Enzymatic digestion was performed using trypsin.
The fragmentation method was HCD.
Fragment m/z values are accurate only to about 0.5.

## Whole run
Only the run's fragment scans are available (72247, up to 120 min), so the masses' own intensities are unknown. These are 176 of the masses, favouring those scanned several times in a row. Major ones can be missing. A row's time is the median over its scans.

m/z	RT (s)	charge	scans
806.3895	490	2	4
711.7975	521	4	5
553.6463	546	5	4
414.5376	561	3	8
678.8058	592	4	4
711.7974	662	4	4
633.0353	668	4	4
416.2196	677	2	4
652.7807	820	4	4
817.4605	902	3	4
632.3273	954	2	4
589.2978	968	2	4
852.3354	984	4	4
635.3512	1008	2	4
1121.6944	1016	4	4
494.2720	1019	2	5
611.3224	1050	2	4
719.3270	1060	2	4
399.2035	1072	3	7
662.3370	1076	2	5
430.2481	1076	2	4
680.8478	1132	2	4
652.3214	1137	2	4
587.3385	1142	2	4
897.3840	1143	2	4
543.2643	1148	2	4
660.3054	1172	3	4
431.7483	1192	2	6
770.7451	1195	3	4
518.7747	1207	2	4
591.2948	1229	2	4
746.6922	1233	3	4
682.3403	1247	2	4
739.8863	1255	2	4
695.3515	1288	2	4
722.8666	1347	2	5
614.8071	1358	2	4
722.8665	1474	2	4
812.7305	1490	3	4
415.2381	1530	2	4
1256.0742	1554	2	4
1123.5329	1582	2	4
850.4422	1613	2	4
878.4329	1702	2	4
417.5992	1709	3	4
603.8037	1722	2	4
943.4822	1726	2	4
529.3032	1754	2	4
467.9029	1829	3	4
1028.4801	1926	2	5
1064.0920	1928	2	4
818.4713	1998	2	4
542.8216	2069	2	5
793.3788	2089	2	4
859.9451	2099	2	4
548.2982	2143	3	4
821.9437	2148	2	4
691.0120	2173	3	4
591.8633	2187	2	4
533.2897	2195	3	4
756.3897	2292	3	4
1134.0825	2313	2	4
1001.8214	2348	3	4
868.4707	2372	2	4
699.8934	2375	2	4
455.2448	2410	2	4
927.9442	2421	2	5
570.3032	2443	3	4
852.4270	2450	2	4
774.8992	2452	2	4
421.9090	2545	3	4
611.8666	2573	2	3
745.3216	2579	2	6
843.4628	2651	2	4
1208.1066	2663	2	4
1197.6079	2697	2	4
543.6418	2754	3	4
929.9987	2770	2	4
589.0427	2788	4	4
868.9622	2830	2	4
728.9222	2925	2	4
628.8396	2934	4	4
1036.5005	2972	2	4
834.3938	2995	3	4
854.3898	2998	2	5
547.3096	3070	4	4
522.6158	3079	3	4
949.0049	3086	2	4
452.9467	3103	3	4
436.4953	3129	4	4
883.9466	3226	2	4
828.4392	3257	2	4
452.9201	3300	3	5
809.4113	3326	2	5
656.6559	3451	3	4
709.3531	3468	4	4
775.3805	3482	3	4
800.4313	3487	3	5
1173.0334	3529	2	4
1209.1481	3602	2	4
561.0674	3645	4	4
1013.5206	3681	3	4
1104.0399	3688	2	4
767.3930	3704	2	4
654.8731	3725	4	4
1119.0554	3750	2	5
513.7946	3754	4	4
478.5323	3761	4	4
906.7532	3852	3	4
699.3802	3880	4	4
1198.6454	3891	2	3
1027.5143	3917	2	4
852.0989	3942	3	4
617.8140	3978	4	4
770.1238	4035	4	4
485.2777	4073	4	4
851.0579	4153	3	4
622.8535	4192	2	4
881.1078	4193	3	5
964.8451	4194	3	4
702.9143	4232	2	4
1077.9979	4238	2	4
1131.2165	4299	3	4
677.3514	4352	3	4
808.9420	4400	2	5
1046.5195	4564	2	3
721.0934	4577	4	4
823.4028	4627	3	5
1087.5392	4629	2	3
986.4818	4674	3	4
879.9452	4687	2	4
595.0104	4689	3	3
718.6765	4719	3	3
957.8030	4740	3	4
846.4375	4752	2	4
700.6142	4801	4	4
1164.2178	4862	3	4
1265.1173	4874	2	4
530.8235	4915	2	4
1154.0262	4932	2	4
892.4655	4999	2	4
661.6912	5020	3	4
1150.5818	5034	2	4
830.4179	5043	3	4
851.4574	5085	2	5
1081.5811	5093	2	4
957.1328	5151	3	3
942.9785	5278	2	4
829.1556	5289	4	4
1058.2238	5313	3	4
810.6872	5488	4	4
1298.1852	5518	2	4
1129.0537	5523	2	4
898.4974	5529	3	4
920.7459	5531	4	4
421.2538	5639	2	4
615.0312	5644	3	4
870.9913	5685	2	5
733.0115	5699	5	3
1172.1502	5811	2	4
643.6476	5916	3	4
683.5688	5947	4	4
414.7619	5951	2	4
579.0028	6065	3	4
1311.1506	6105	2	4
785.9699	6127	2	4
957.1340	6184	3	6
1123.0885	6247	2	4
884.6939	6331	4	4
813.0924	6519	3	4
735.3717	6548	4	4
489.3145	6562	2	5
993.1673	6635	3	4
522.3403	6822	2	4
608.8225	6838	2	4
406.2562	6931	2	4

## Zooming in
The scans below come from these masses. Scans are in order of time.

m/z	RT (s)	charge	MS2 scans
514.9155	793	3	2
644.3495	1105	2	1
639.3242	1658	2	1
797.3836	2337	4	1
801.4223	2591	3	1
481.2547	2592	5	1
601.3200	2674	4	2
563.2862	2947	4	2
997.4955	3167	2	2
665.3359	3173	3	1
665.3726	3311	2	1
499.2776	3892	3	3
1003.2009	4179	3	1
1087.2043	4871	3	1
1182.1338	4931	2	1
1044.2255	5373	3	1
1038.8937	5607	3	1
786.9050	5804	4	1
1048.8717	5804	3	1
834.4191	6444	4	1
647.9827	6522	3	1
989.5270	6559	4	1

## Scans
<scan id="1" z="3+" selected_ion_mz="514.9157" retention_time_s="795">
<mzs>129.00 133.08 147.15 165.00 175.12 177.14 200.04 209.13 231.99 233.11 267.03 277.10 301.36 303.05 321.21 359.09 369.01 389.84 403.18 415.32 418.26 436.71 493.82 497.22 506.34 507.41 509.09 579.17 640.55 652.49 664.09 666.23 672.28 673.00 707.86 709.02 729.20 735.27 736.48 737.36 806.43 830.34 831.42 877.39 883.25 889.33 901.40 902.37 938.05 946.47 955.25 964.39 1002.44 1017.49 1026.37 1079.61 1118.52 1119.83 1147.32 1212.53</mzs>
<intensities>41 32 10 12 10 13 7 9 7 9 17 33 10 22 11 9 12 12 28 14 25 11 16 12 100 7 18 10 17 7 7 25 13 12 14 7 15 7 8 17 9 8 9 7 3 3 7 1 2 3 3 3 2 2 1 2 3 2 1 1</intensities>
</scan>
Best hit: AKTRDYAASM[Oxidation]EQR (confident)
Fragment annotation: 175.12 -> y1, 200.04 -> b2, 301.36 -> b3, 303.05 -> y2, 359.09 -> b6-18^2, 369.01 -> y6^2, 509.09 -> parent-18^3, 579.17 -> y4, 666.23 -> y5, 672.28 -> y11^2, 735.27 -> b6, 736.48 -> y12^2, 737.36 -> y6, 806.43 -> b7, 877.39 -> b8, 946.47 -> b9-18, 964.39 -> b9

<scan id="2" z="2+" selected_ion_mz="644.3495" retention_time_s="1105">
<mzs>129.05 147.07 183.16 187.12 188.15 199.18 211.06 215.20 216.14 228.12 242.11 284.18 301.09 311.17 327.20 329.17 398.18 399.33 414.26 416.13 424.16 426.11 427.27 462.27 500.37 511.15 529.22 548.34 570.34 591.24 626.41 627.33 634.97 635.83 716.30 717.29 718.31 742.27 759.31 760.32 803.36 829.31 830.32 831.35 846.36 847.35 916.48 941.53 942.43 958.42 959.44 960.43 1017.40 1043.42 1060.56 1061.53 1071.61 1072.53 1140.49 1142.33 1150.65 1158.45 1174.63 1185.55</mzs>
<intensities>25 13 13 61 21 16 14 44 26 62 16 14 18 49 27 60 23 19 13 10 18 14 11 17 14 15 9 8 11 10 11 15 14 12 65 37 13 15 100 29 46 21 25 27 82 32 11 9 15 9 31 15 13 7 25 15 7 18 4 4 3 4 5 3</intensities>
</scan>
Best hit: LNTLSPAEGSK[Carbamyl]K (probable)
Fragment annotation: 129.05 -> y1-18, 147.07 -> y1, 211.06 -> b2-17, 228.12 -> b2, 301.09 -> a3 or y2-17, 311.17 -> b3-18, 329.17 -> b3, 414.26 -> a4, 424.16 -> b4-18 or y8^2, 462.27 -> y4, 529.22 -> b5, 591.24 -> y5, 626.41 -> b6, 759.31 -> y7, 760.32 -> y7 iso1, 846.36 -> y8, 847.35 -> y8 iso1, 942.43 -> y9-17 or a10, 959.44 -> y9, 960.43 -> y9 iso1, 1043.42 -> y10-17, 1060.56 -> y10, 1061.53 -> y10 iso1, 1174.63 -> y11

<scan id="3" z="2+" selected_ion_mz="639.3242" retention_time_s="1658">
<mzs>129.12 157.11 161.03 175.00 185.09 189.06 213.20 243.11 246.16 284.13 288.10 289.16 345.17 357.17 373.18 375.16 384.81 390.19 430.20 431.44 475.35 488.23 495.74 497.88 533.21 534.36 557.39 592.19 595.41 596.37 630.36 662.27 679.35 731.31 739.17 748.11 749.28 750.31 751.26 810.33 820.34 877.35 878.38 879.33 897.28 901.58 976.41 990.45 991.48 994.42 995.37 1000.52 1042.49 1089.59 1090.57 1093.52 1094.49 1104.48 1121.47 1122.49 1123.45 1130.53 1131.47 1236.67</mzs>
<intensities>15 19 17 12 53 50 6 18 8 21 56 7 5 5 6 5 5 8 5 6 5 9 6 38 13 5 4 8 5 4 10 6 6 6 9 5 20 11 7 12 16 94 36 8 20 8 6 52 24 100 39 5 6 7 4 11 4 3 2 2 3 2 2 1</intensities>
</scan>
Best hit: GMVIGASEGTEVK (confident)
Fragment annotation: 129.12 -> y1-18, 161.03 -> a2, 189.06 -> b2, 246.16 -> y2, 288.10 -> b3, 357.17 -> y3-18, 373.18 -> a4, 375.16 -> y3, 430.20 -> a5, 495.74 -> y10^2, 533.21 -> y5, 534.36 -> y5 iso1, 630.36 -> parent-18^2, 662.27 -> y6, 731.31 -> y7-18, 749.28 -> y7, 750.31 -> y7 iso1, 820.34 -> y8, 877.35 -> y9, 878.38 -> y9 iso1, 990.45 -> y10, 991.48 -> y10 iso1, 1089.59 -> y11, 1090.57 -> y11 iso1, 1131.47 -> b12

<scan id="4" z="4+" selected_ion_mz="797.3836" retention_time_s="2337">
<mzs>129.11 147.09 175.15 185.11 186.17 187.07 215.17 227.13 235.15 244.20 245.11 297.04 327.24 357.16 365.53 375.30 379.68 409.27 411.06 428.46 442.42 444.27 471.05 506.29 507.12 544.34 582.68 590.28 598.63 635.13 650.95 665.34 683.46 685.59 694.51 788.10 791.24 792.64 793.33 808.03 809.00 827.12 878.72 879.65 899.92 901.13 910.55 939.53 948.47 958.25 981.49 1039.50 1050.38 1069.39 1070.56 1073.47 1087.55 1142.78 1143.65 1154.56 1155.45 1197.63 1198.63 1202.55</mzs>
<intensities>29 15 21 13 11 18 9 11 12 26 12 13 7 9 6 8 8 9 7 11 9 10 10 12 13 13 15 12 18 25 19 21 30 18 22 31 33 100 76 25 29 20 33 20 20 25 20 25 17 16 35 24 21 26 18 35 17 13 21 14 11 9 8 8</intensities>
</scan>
Best hit: QPRPGEVHGEHYFFVNHDEFKEMISR picked at isotope +1 (confident)
Fragment annotation: 175.15 -> y1, 357.16 -> y3-18, 375.30 -> y3, 506.29 -> y4, 544.34 -> b10^2, 665.34 -> b6, 792.64 -> parent-18^4, 899.92 -> y14^2, 910.55 -> y7, 981.49 -> y15^2, 1039.50 -> y8, 1087.55 -> b10, 1154.56 -> y9, 1155.45 -> y9 iso1, 1202.55 -> y19-18^2

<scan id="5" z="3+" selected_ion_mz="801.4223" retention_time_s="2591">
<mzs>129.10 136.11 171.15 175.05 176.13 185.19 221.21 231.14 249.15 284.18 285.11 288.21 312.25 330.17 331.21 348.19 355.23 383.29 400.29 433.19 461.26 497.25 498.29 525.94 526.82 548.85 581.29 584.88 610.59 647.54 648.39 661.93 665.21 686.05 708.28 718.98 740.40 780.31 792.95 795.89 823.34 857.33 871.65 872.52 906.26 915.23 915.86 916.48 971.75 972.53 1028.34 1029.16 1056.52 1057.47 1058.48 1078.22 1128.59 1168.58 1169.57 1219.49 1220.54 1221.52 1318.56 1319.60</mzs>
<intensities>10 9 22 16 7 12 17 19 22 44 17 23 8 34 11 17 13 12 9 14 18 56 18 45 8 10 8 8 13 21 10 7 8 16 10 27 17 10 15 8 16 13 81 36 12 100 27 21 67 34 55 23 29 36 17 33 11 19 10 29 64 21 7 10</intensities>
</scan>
Best hit: FTVLISPHVN[Deamidated]KDARDQYEIR (probable)
Fragment annotation: 136.11 -> immonium Y, 175.05 -> y1, 221.21 -> a2, 231.14 -> b2-18 or b4^2, 249.15 -> b2, 288.21 -> y2, 330.17 -> b3-18, 348.19 -> b3, 400.29 -> y3-17, 461.26 -> b4, 525.94 -> y8^2, 581.29 -> y14^3, 610.59 -> b11-18^2 or y15^3, 647.54 -> y10^2, 686.05 -> y17^3, 708.28 -> y5, 718.98 -> y18^3, 740.40 -> b7-18, 823.34 -> y6, 871.65 -> y14^2, 915.23 -> y15^2, 971.75 -> y16^2, 1028.34 -> y17^2, 1128.59 -> y19^2

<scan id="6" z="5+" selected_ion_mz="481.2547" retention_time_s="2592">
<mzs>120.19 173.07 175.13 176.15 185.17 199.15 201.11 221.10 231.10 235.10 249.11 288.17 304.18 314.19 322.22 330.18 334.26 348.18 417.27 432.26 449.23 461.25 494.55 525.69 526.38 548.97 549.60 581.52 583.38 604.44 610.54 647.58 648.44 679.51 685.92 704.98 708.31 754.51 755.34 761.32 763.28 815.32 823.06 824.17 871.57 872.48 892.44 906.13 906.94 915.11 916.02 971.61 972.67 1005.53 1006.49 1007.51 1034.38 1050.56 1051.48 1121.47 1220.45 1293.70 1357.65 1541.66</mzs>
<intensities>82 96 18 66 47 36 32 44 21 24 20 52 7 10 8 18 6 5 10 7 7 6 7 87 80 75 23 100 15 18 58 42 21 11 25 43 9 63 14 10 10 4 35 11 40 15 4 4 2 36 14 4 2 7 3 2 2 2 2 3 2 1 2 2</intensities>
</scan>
The same neutral mass as scan 5, at another charge and at about the same time. The peaks in common include scan 5's y5, y8^2, y10^2, y14^2, y14^3, y15^2, y16^2 and y17^3.
Best hit: FTVLISPHVN[Deamidated]KDARDQYEIR (likely); or FTVLISPHVNKDARDQ[Deamidated]YEIR (unlikely)
The peaks do not settle the modification site.
Fragment annotation, taking the likeliest candidate: 120.19 -> immonium F, 175.13 -> y1, 221.10 -> a2, 231.10 -> b2-18 or b4^2, 249.11 -> b2, 288.17 -> y2, 330.18 -> b3-18, 348.18 -> b3, 417.27 -> y3, 432.26 -> y10^3, 461.25 -> b4, 525.69 -> y8^2, 548.97 -> y13^3, 581.52 -> y14^3, 583.38 -> y9^2, 604.44 -> y15-18^3, 610.54 -> y15^3 or b11-18^2, 647.58 -> y10^2, 685.92 -> y17^3, 704.98 -> y11^2, 708.31 -> y5, 754.51 -> y12^2, 823.06 -> y13^2, 871.57 -> y14^2, 906.13 -> y15-18^2, 915.11 -> y15^2, 971.61 -> y16^2, 1050.56 -> y8, 1293.70 -> y10

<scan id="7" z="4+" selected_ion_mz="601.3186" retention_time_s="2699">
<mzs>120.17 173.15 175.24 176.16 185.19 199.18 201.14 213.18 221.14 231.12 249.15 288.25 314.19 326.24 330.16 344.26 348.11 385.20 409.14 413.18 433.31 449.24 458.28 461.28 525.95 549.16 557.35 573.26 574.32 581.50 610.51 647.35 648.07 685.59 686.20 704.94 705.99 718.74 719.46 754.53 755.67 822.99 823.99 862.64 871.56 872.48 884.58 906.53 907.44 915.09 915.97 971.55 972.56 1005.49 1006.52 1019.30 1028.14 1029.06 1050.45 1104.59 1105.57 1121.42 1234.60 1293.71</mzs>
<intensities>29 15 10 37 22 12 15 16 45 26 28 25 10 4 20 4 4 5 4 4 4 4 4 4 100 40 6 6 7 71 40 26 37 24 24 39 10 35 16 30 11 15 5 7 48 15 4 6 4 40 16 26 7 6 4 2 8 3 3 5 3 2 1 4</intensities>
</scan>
The same neutral mass as scan 5, at another charge, but 2 min later. The peaks in common include that scan's y8^2, y10^2, y14^2, y14^3, y15^2, y16^2, y17^2 and y18^3.
Best hit: FTVLISPHVN[Deamidated]KDARDQYEIR (likely); or FTVLISPHVNKDARDQ[Deamidated]YEIR (unlikely)
The peaks do not settle the modification site.
Fragment annotation, taking the likeliest candidate: 120.17 -> immonium F, 175.24 -> y1, 221.14 -> a2, 231.12 -> b2-18 or b4^2, 249.15 -> b2, 288.25 -> y2, 330.16 -> b3-18, 348.11 -> b3, 433.31 -> a4, 461.28 -> b4, 525.95 -> y8^2, 549.16 -> y13^3, 574.32 -> b5, 581.50 -> y14^3, 610.51 -> y15^3 or b11-18^2, 647.35 -> y10^2, 704.94 -> y11^2, 718.74 -> y18^3, 754.53 -> y12^2, 822.99 -> y13^2, 862.64 -> y14-18^2, 871.56 -> y14^2, 915.09 -> y15^2, 971.55 -> y16^2, 1028.14 -> y17^2, 1050.45 -> y8, 1293.71 -> y10

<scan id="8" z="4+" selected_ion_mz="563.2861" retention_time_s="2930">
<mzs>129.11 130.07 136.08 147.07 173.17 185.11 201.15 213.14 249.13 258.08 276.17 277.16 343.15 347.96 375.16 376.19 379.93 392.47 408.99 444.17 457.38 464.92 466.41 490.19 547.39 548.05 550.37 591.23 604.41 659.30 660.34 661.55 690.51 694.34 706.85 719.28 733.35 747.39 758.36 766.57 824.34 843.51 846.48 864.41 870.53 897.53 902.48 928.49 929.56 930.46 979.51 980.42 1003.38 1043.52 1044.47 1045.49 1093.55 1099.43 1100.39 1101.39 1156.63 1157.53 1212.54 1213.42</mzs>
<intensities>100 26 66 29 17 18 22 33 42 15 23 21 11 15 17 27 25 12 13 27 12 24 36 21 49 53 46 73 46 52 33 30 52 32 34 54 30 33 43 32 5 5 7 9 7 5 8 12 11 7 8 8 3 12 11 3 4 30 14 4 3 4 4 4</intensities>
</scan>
Best hit: RDATFKPDYLDGLVM[Oxidation]HVEK (confident)
Fragment annotation: 129.11 -> a1 or y1-18, 136.08 -> immonium Y, 147.07 -> y1, 258.08 -> y2-18, 276.17 -> y2, 343.15 -> b3, 375.16 -> y3, 379.93 -> y6^2, 408.99 -> b7^2, 444.17 -> b4, 464.92 -> y8^2, 466.41 -> b8^2, 548.05 -> b9^2, 591.23 -> b5, 604.41 -> b10^2, 659.30 -> y5, 690.51 -> b12^2, 719.28 -> b6, 758.36 -> y6, 766.57 -> y13^2, 928.49 -> y8, 1043.52 -> y9, 1044.47 -> y9 iso1, 1156.63 -> y10

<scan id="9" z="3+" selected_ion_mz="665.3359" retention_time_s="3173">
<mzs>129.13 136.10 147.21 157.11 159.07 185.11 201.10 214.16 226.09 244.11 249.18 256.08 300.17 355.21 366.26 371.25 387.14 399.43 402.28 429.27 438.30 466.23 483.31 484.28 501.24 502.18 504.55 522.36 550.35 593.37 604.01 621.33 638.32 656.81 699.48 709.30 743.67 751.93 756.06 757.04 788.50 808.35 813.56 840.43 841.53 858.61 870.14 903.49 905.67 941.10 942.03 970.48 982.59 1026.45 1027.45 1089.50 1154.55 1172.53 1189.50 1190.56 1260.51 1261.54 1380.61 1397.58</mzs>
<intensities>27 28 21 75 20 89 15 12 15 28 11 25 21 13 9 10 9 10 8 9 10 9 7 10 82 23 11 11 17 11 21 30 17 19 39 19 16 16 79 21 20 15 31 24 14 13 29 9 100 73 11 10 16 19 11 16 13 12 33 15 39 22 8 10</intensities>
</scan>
Best hit: LAALDLHAYWMAHPQEK (confident)
Fragment annotation: 136.10 -> immonium Y, 147.21 -> y1, 157.11 -> a2, 159.07 -> immonium W, 185.11 -> b2, 256.08 -> b3, 355.21 -> y6^2, 387.14 -> y3-17, 466.23 -> b5-18, 483.31 -> y4-18, 484.28 -> b5, 501.24 -> y4, 502.18 -> y4 iso1, 638.32 -> y5, 699.48 -> y11^2, 709.30 -> y6, 756.06 -> y12^2, 813.56 -> y13^2, 840.43 -> y7, 841.53 -> y7 iso1, 870.14 -> y14^2, 905.67 -> y15^2, 941.10 -> y16^2, 1026.45 -> y8, 1027.45 -> y8 iso1, 1154.55 -> b10, 1172.53 -> y9-17, 1189.50 -> y9, 1190.56 -> y9 iso1, 1260.51 -> y10, 1261.54 -> y10 iso1, 1380.61 -> y11-17, 1397.58 -> y11

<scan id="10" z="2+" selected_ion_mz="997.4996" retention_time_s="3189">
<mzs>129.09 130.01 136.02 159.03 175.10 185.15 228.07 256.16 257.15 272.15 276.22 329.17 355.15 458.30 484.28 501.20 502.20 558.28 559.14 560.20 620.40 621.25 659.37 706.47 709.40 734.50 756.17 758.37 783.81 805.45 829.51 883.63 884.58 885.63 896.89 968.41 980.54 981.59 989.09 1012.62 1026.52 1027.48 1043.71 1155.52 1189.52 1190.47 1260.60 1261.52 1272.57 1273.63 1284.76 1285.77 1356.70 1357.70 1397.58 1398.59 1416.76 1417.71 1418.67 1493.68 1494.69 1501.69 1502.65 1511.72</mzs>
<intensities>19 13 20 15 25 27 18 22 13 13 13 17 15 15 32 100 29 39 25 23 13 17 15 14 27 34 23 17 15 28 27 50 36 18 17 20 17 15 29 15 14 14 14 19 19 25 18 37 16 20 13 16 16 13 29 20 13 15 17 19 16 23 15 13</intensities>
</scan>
Same neutral mass as scan 9, in a different charge state and at about the same time. The peaks in common include scan 9's b3, b5, y4, y6, y8, y9, y10 and y11.
Best hit: LAALDLHAYWMAHPQEK (confident)
Fragment annotation: 129.09 -> y1-18, 136.02 -> immonium Y, 159.03 -> immonium W, 185.15 -> b2, 228.07 -> a3, 256.16 -> b3, 276.22 -> y2, 484.28 -> b5, 501.20 -> y4, 502.20 -> y4 iso1, 620.40 -> y5-18, 706.47 -> a7, 709.40 -> y6, 734.50 -> b7, 805.45 -> b8, 968.41 -> b9, 1026.52 -> y8, 1189.52 -> y9, 1260.60 -> y10, 1285.77 -> b11, 1356.70 -> b12, 1357.70 -> b12 iso1, 1397.58 -> y11, 1398.59 -> y11 iso1, 1493.68 -> b13 or y12-17

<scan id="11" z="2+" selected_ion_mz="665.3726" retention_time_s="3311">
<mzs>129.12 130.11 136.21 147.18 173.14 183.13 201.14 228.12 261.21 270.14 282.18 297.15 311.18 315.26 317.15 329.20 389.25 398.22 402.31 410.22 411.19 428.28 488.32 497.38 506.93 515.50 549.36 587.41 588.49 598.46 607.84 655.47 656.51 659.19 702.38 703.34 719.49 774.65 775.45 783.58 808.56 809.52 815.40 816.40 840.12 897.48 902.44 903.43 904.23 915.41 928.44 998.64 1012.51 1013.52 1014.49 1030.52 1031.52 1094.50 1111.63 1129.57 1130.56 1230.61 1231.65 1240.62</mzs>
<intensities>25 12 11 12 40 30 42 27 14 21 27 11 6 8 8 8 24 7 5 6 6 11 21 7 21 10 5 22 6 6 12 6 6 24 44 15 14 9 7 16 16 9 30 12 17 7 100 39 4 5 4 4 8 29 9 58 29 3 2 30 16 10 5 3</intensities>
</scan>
Best hit: VTVQSLDVVRVD (confident)
Fragment annotation: 173.14 -> a2, 183.13 -> b2-18, 201.14 -> b2, 282.18 -> b3-18, 389.25 -> y3, 410.22 -> b4-18, 428.28 -> b4, 488.32 -> y4, 497.38 -> b5-18, 506.93 -> y9-18^2, 549.36 -> b10^2, 587.41 -> y5, 588.49 -> y5 iso1, 656.51 -> parent-18^2, 702.38 -> y6, 703.34 -> y6 iso1, 815.40 -> y7, 816.40 -> y7 iso1, 902.44 -> y8, 903.43 -> y8 iso1, 1012.51 -> y9-18, 1013.52 -> y9-17, 1014.49 -> y9-17 iso1, 1030.52 -> y9, 1031.52 -> y9 iso1, 1111.63 -> y10-18, 1129.57 -> y10, 1130.56 -> y10 iso1, 1230.61 -> y11, 1231.65 -> y11 iso1

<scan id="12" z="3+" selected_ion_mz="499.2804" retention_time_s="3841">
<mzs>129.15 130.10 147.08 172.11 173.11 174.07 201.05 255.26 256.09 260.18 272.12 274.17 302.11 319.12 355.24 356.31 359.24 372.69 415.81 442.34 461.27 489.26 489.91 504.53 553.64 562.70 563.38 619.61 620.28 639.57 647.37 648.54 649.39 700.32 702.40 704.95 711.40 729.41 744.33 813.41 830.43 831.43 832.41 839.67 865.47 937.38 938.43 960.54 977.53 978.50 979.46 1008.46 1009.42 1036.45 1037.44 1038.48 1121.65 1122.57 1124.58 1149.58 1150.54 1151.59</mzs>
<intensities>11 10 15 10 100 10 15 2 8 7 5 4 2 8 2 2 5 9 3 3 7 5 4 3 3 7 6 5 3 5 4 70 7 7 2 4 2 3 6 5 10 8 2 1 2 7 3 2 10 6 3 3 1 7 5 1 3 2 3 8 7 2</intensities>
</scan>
Best hit: SLGNFFTVRDVLK (confident)
Fragment annotation: 129.15 -> y1-18, 147.08 -> y1, 173.11 -> a2, 201.05 -> b2, 260.18 -> y2, 359.24 -> y3, 415.81 -> y7^2, 489.26 -> y8^2, 562.70 -> y9^2, 648.54 -> y11^2, 704.95 -> y12^2, 711.40 -> y6-18, 729.41 -> y6, 813.41 -> y7-17, 830.43 -> y7, 977.53 -> y8, 978.50 -> y8 iso1, 1124.58 -> y9

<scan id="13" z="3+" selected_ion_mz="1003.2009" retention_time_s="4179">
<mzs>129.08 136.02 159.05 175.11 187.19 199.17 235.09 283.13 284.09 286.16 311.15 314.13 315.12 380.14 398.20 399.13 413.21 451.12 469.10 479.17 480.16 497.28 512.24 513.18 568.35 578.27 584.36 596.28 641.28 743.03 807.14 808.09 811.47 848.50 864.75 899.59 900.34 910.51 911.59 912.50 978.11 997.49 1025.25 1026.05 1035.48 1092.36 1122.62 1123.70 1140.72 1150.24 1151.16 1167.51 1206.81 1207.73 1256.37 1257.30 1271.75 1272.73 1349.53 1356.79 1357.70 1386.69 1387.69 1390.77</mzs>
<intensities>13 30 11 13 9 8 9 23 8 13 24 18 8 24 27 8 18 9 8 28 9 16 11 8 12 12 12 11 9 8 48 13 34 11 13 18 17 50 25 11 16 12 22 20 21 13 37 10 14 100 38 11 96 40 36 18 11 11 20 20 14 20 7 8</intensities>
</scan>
Best hit: YFSVVIGGDDVQN[Deamidated]KKPHPDPLLLVAER (likely); or YFSVVIGGDDVQ[Deamidated]NKKPHPDPLLLVAER (unlikely)
The peaks do not settle the modification site.
Fragment annotation, taking the likeliest candidate: 136.02 -> immonium Y, 175.11 -> y1, 283.13 -> a2, 286.16 -> y2-18, 311.15 -> b2, 380.14 -> b3-18, 398.20 -> b3, 399.13 -> b3 iso1, 479.17 -> b4-18, 480.16 -> b4-18 iso1, 497.28 -> b4, 568.35 -> a5, 578.27 -> b5-18, 596.28 -> b5, 743.03 -> y13^2, 807.14 -> y14^2, 864.75 -> y15^2, 910.51 -> y8, 911.59 -> y8 iso1, 978.11 -> y17^2, 997.49 -> parent-18^3, 1035.48 -> b10-18 or y18^2, 1122.62 -> y10, 1123.70 -> y10 iso1, 1150.24 -> y21^2, 1206.81 -> y22^2, 1256.37 -> y23^2, 1349.53 -> y25^2, 1356.79 -> y12, 1357.70 -> y12 iso1

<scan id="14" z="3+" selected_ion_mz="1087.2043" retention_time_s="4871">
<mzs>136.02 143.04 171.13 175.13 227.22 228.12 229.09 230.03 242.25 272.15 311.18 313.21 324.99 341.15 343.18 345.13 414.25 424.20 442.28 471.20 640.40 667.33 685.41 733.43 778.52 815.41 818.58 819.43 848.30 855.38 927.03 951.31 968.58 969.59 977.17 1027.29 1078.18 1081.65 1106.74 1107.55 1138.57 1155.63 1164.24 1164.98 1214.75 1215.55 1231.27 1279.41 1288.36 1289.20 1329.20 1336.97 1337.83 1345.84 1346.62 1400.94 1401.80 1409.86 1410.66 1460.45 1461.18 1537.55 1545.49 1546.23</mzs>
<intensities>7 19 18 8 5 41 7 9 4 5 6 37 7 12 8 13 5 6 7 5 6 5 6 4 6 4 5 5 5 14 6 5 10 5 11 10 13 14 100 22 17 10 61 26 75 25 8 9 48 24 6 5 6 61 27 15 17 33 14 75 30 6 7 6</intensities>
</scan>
Best hit: VAGITQDFTDGTTTNTGRGLDVAISQNGFFR (confident)
Fragment annotation: 143.04 -> a2, 171.13 -> b2, 175.13 -> y1, 228.12 -> b3, 313.21 -> a4, 341.15 -> b4, 343.18 -> b7^2, 414.25 -> a5, 424.20 -> b5-18, 442.28 -> b5, 640.40 -> y5, 667.33 -> b7-18, 685.41 -> b7, 815.41 -> b8-17, 855.38 -> y7, 968.58 -> y8, 969.59 -> y8 iso1, 977.17 -> y18^2, 1027.29 -> y19^2, 1078.18 -> y20^2, 1106.74 -> y21^2, 1138.57 -> y10, 1164.24 -> y22^2, 1214.75 -> y23^2, 1288.36 -> y24^2, 1345.84 -> y25^2, 1400.94 -> y26-18^2, 1409.86 -> y26^2, 1460.45 -> y27^2, 1461.18 -> b29-18^2 or b29-17^2, 1545.49 -> y29^2

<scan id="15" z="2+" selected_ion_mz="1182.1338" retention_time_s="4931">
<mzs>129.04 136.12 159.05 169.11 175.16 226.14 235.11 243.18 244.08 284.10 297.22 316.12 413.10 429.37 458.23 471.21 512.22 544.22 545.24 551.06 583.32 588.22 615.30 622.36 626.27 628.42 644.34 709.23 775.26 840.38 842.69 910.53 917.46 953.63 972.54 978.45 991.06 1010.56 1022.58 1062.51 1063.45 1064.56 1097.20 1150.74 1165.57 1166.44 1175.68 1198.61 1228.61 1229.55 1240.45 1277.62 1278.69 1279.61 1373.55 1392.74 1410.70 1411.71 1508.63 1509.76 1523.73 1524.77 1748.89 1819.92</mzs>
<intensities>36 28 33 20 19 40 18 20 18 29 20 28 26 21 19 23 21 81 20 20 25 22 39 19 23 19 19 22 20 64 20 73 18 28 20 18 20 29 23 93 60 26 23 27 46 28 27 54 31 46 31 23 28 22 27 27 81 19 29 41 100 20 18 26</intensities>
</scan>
Best hit: AELLRQVAESTPDIPKAPWEI (probable)
Fragment annotation: 159.05 -> immonium W, 243.18 -> y2-18, 544.22 -> y4, 545.24 -> y4 iso1, 583.32 -> b5, 615.30 -> y5, 840.38 -> y7, 910.53 -> b17^2, 953.63 -> y8, 1010.56 -> b9, 1165.57 -> y10, 1166.44 -> y10 iso1, 1198.61 -> b11, 1277.62 -> b12-18, 1278.69 -> b12-17, 1279.61 -> b12-17 iso1, 1392.74 -> b13-18, 1410.70 -> b13, 1411.71 -> b13 iso1, 1523.73 -> b14, 1524.77 -> b14 iso1, 1748.89 -> b16, 1819.92 -> b17

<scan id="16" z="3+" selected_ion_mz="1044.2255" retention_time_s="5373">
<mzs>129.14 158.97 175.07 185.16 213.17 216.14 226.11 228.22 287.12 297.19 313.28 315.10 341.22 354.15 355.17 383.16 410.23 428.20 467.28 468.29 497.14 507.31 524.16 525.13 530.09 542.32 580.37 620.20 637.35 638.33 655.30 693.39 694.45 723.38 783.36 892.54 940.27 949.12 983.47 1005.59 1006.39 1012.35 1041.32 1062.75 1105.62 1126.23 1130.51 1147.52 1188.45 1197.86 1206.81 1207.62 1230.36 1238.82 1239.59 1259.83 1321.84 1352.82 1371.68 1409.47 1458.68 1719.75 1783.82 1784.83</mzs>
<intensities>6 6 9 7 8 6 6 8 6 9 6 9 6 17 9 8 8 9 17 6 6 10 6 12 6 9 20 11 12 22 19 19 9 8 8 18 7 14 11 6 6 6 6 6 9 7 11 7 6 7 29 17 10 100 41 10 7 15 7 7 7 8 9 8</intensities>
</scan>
Best hit: GGTVLNIPQQLILPDTVHEGIVINSAEM[Oxidation]R (confident)
Fragment annotation: 175.07 -> y1, 216.14 -> b3, 226.11 -> y3^2, 287.12 -> a4, 297.19 -> b4-18, 315.10 -> b4, 410.23 -> b5-18, 428.20 -> b5, 524.16 -> b6-18, 542.32 -> b6, 637.35 -> b7-18, 638.33 -> b7-17, 655.30 -> b7, 892.54 -> y16^2, 949.12 -> y17^2 or b18^2, 1005.59 -> y18^2, 1105.62 -> y10, 1126.23 -> y20^2, 1238.82 -> y22^2, 1371.68 -> y12, 1783.82 -> y16, 1784.83 -> y16 iso1

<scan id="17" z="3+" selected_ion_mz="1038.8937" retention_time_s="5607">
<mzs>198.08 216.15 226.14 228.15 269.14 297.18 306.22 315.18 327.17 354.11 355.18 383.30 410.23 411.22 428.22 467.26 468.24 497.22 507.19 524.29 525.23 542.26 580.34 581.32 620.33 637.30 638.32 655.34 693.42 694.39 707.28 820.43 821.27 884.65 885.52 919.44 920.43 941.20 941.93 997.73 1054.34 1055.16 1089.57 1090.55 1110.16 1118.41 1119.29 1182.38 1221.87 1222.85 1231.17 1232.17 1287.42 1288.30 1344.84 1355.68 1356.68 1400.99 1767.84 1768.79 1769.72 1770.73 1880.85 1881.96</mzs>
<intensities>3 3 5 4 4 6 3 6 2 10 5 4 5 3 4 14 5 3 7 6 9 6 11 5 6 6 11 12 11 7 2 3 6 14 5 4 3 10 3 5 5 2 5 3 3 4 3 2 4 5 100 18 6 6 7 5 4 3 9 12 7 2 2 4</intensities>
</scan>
Against scan 16, the neutral mass is about 16.00 Da lighter. Shared peaks include scan 16's b3, b4, b5, b6 and b7. Shifted by that mass, divided by the ion's charge: that scan's y10 to 1089.57, y12 to 1355.68, y16 to 1767.84, y16^2 to 884.65, y18^2 to 997.73.
Best hit: GGTVLNIPQQLILPDTVHEGIVINSAEMR (probable)
Fragment annotation: 198.08 -> b3-18, 216.15 -> b3, 306.22 -> y2, 315.18 -> b4, 354.11 -> y6^2, 410.23 -> b5-18, 428.22 -> b5, 524.29 -> b6-18, 525.23 -> b6-17, 542.26 -> b6, 637.30 -> b7-18, 638.32 -> b7-17, 655.34 -> b7, 707.28 -> y6, 820.43 -> y7, 884.65 -> y16^2, 919.44 -> y8, 920.43 -> y8 iso1, 941.20 -> y17^2, 997.73 -> y18^2, 1054.34 -> y19^2, 1089.57 -> y10, 1090.55 -> y10 iso1, 1118.41 -> y20^2, 1182.38 -> y21^2, 1287.42 -> y23^2, 1355.68 -> y12, 1356.68 -> y12 iso1, 1400.99 -> y25^2, 1767.84 -> y16, 1768.79 -> y16 iso1, 1880.85 -> y17, 1881.96 -> y17 iso1

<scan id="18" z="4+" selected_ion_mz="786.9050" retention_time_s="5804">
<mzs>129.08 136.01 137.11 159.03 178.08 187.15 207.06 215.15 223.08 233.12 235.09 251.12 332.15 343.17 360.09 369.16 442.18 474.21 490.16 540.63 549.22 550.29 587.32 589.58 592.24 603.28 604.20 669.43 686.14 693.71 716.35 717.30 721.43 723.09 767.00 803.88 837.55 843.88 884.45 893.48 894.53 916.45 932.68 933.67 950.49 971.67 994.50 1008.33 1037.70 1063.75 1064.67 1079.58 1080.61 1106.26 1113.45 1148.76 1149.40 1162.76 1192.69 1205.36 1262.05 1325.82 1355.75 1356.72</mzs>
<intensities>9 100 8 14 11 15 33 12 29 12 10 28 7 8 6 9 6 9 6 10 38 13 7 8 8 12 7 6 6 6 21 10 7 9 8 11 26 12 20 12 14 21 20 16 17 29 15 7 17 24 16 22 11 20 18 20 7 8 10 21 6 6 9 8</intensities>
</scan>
Best hit: YSVDGTLLAVGSHDNFIYLYTVLENGRK (confident)
Fragment annotation: 129.08 -> y1-18, 136.01 -> immonium Y, 223.08 -> a2, 233.12 -> b2-18 or b4^2, 251.12 -> b2, 332.15 -> b3-18, 343.17 -> y3-17, 360.09 -> y3, 474.21 -> y4, 603.28 -> y5, 716.35 -> y6, 717.30 -> y6 iso1, 803.88 -> y21^3, 916.45 -> y8, 932.68 -> y25^3, 1063.75 -> y18^2, 1079.58 -> y9, 1080.61 -> y9 iso1, 1106.26 -> b20-18^2, 1113.45 -> y19^2, 1148.76 -> y20^2, 1192.69 -> y10, 1205.36 -> y21^2, 1262.05 -> y22^2, 1355.75 -> y11, 1356.72 -> y11 iso1

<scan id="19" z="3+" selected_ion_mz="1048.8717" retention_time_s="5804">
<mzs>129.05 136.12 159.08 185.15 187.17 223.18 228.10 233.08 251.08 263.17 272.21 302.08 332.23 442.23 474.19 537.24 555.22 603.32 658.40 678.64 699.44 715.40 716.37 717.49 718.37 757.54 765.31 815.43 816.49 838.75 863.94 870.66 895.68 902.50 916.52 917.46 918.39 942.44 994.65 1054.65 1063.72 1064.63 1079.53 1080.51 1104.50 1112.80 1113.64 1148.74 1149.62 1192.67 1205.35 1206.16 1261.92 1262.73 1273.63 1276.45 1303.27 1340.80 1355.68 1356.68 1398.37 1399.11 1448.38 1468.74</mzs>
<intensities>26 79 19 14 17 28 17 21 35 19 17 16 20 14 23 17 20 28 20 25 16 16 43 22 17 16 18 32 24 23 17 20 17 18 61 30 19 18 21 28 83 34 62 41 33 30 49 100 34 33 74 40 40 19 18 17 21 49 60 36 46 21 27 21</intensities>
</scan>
The same neutral mass as scan 18, in a different charge state and at about the same time. The peaks in common include that scan's y8, y9, y10, y11, y18^2, y20^2, y21^2 and y22^2.
Best hit: YSVDGTLLAVGSHDNFIYLYTVLENGRK (confident)
Fragment annotation: 129.05 -> y1-18, 136.12 -> immonium Y, 233.08 -> b2-18, 251.08 -> b2, 302.08 -> y5^2, 332.23 -> b3-18, 474.19 -> y4, 603.32 -> y5, 699.44 -> b14-18^2 or y6-17, 716.37 -> y6, 717.49 -> y6 iso1, 765.31 -> b15^2, 815.43 -> y7, 838.75 -> b16^2, 895.68 -> b17^2, 902.50 -> b9-18, 916.52 -> y8, 917.46 -> y8 iso1, 1054.65 -> y18-18^2, 1063.72 -> y18^2, 1079.53 -> y9, 1080.51 -> y9 iso1, 1112.80 -> y19^2, 1148.74 -> y20^2, 1192.67 -> y10, 1205.35 -> y21^2, 1261.92 -> y22^2, 1303.27 -> y23-18^2, 1340.80 -> y24^2, 1355.68 -> y11, 1356.68 -> y11 iso1, 1398.37 -> y25^2, 1468.74 -> y12

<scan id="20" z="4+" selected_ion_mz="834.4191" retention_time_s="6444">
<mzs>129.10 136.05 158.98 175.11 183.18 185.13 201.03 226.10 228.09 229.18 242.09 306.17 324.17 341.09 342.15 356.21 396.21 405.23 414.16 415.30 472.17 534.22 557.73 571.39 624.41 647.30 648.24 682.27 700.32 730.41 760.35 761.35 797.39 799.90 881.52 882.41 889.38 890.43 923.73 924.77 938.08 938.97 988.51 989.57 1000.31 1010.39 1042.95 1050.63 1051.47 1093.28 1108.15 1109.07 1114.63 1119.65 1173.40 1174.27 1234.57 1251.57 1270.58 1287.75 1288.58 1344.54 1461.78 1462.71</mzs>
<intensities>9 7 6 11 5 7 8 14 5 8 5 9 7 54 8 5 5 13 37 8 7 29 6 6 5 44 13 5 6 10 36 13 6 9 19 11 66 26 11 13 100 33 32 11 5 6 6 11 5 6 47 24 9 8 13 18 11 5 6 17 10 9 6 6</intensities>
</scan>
Best hit: LYHPISGIEMEWHAPIPQDMVELIEVMR picked at isotope +1 (probable)
Fragment annotation: 136.05 -> immonium Y, 158.98 -> immonium W, 175.11 -> y1, 306.17 -> y2, 324.17 -> y5^2, 356.21 -> b6^2, 396.21 -> b3-18, 405.23 -> y3, 414.16 -> b3, 415.30 -> b3 iso1, 534.22 -> y4, 571.39 -> b10^2, 624.41 -> b5, 647.30 -> y5, 648.24 -> y5 iso1, 730.41 -> y12^2, 760.35 -> y6, 761.35 -> y6 iso1, 797.39 -> b13^2, 881.52 -> b8 or b15^2, 889.38 -> y7, 890.43 -> y7 iso1, 938.08 -> b16^2, 988.51 -> y8, 989.57 -> y8 iso1, 1010.39 -> b9, 1050.63 -> b18^2, 1108.15 -> b19^2, 1119.65 -> y9, 1173.40 -> b20^2, 1234.57 -> y10, 1270.58 -> b11, 1287.75 -> b22^2, 1344.54 -> b23^2 or y11-18

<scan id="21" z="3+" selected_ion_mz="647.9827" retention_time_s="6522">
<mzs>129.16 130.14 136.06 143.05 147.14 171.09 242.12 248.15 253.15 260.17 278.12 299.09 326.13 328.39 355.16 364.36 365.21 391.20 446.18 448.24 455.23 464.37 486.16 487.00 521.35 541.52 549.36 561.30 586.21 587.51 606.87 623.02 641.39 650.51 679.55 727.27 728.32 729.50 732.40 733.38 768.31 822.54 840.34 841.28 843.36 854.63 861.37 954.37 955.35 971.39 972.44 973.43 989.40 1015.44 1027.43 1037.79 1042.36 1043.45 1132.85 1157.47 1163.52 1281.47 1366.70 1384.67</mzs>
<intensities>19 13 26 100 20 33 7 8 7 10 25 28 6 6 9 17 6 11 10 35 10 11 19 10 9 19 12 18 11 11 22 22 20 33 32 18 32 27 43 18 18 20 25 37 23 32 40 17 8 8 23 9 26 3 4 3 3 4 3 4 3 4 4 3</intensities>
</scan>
Best hit: AQEGTPAEGEQNSRKPSR (possible)
Fragment annotation: 328.39 -> b7^2, 486.16 -> y13^3 or b10^2, 561.30 -> b16^3, 606.87 -> b12^2, 641.39 -> b13-18^2, 650.51 -> b13^2, 679.55 -> y12^2, 728.32 -> b14^2 or y13^2, 841.28 -> b9 or b16^2, 972.44 -> y8, 973.43 -> y8 iso1, 1281.47 -> b13-18

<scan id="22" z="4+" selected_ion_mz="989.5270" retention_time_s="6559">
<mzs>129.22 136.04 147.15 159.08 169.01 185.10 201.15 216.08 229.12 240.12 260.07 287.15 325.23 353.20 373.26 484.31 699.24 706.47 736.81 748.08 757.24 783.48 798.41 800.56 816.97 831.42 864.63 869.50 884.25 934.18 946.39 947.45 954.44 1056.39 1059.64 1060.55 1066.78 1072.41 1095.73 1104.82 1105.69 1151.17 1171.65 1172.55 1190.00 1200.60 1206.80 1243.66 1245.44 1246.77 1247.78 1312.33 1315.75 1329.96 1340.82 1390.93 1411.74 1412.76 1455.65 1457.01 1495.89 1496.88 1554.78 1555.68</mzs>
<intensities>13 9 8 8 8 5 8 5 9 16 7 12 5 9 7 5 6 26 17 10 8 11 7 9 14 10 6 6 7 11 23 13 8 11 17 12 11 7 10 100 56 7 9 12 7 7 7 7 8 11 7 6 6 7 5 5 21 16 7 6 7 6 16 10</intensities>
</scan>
Best hit: YPHLPYQFQASENGLPMIETAAGLLNPVRVSADILK picked at isotope +2 (probable)
Fragment annotation: 129.22 -> y1-18, 136.04 -> immonium Y, 147.15 -> y1, 260.07 -> y2, 736.81 -> y21^3, 748.08 -> y14^2, 783.48 -> y15^2, 816.97 -> b14^2, 869.50 -> y17^2, 934.18 -> y18^2, 1056.39 -> y20^2, 1095.73 -> y21-18^2, 1104.82 -> y21^2, 1190.00 -> y23^2, 1245.44 -> b10, 1246.77 -> y24^2

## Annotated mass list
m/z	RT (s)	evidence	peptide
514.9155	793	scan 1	AKTRDYAASM[Oxidation]EQR
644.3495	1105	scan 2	LNTLSPAEGSK[Carbamyl]K
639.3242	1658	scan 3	GMVIGASEGTEVK
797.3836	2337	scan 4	QPRPGEVHGEHYFFVNHDEFKEMISR picked at isotope +1
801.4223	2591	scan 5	FTVLISPHVN[Deamidated]KDARDQYEIR
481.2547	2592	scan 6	FTVLISPHVN[Deamidated]KDARDQYEIR (site uncertain)
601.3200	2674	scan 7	FTVLISPHVN[Deamidated]KDARDQYEIR (site uncertain)
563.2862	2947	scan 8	RDATFKPDYLDGLVM[Oxidation]HVEK
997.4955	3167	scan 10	LAALDLHAYWMAHPQEK
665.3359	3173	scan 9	LAALDLHAYWMAHPQEK
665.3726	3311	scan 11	VTVQSLDVVRVD
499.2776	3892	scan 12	SLGNFFTVRDVLK
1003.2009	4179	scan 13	YFSVVIGGDDVQN[Deamidated]KKPHPDPLLLVAER (site uncertain)
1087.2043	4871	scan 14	VAGITQDFTDGTTTNTGRGLDVAISQNGFFR
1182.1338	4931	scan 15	AELLRQVAESTPDIPKAPWEI
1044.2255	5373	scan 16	GGTVLNIPQQLILPDTVHEGIVINSAEM[Oxidation]R
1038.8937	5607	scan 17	GGTVLNIPQQLILPDTVHEGIVINSAEMR
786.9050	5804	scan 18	YSVDGTLLAVGSHDNFIYLYTVLENGRK
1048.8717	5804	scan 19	YSVDGTLLAVGSHDNFIYLYTVLENGRK
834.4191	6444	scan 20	LYHPISGIEMEWHAPIPQDMVELIEVMR picked at isotope +1
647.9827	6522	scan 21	AQEGTPAEGEQNSRKPSR (only a guess)
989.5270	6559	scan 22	YPHLPYQFQASENGLPMIETAAGLLNPVRVSADILK picked at isotope +2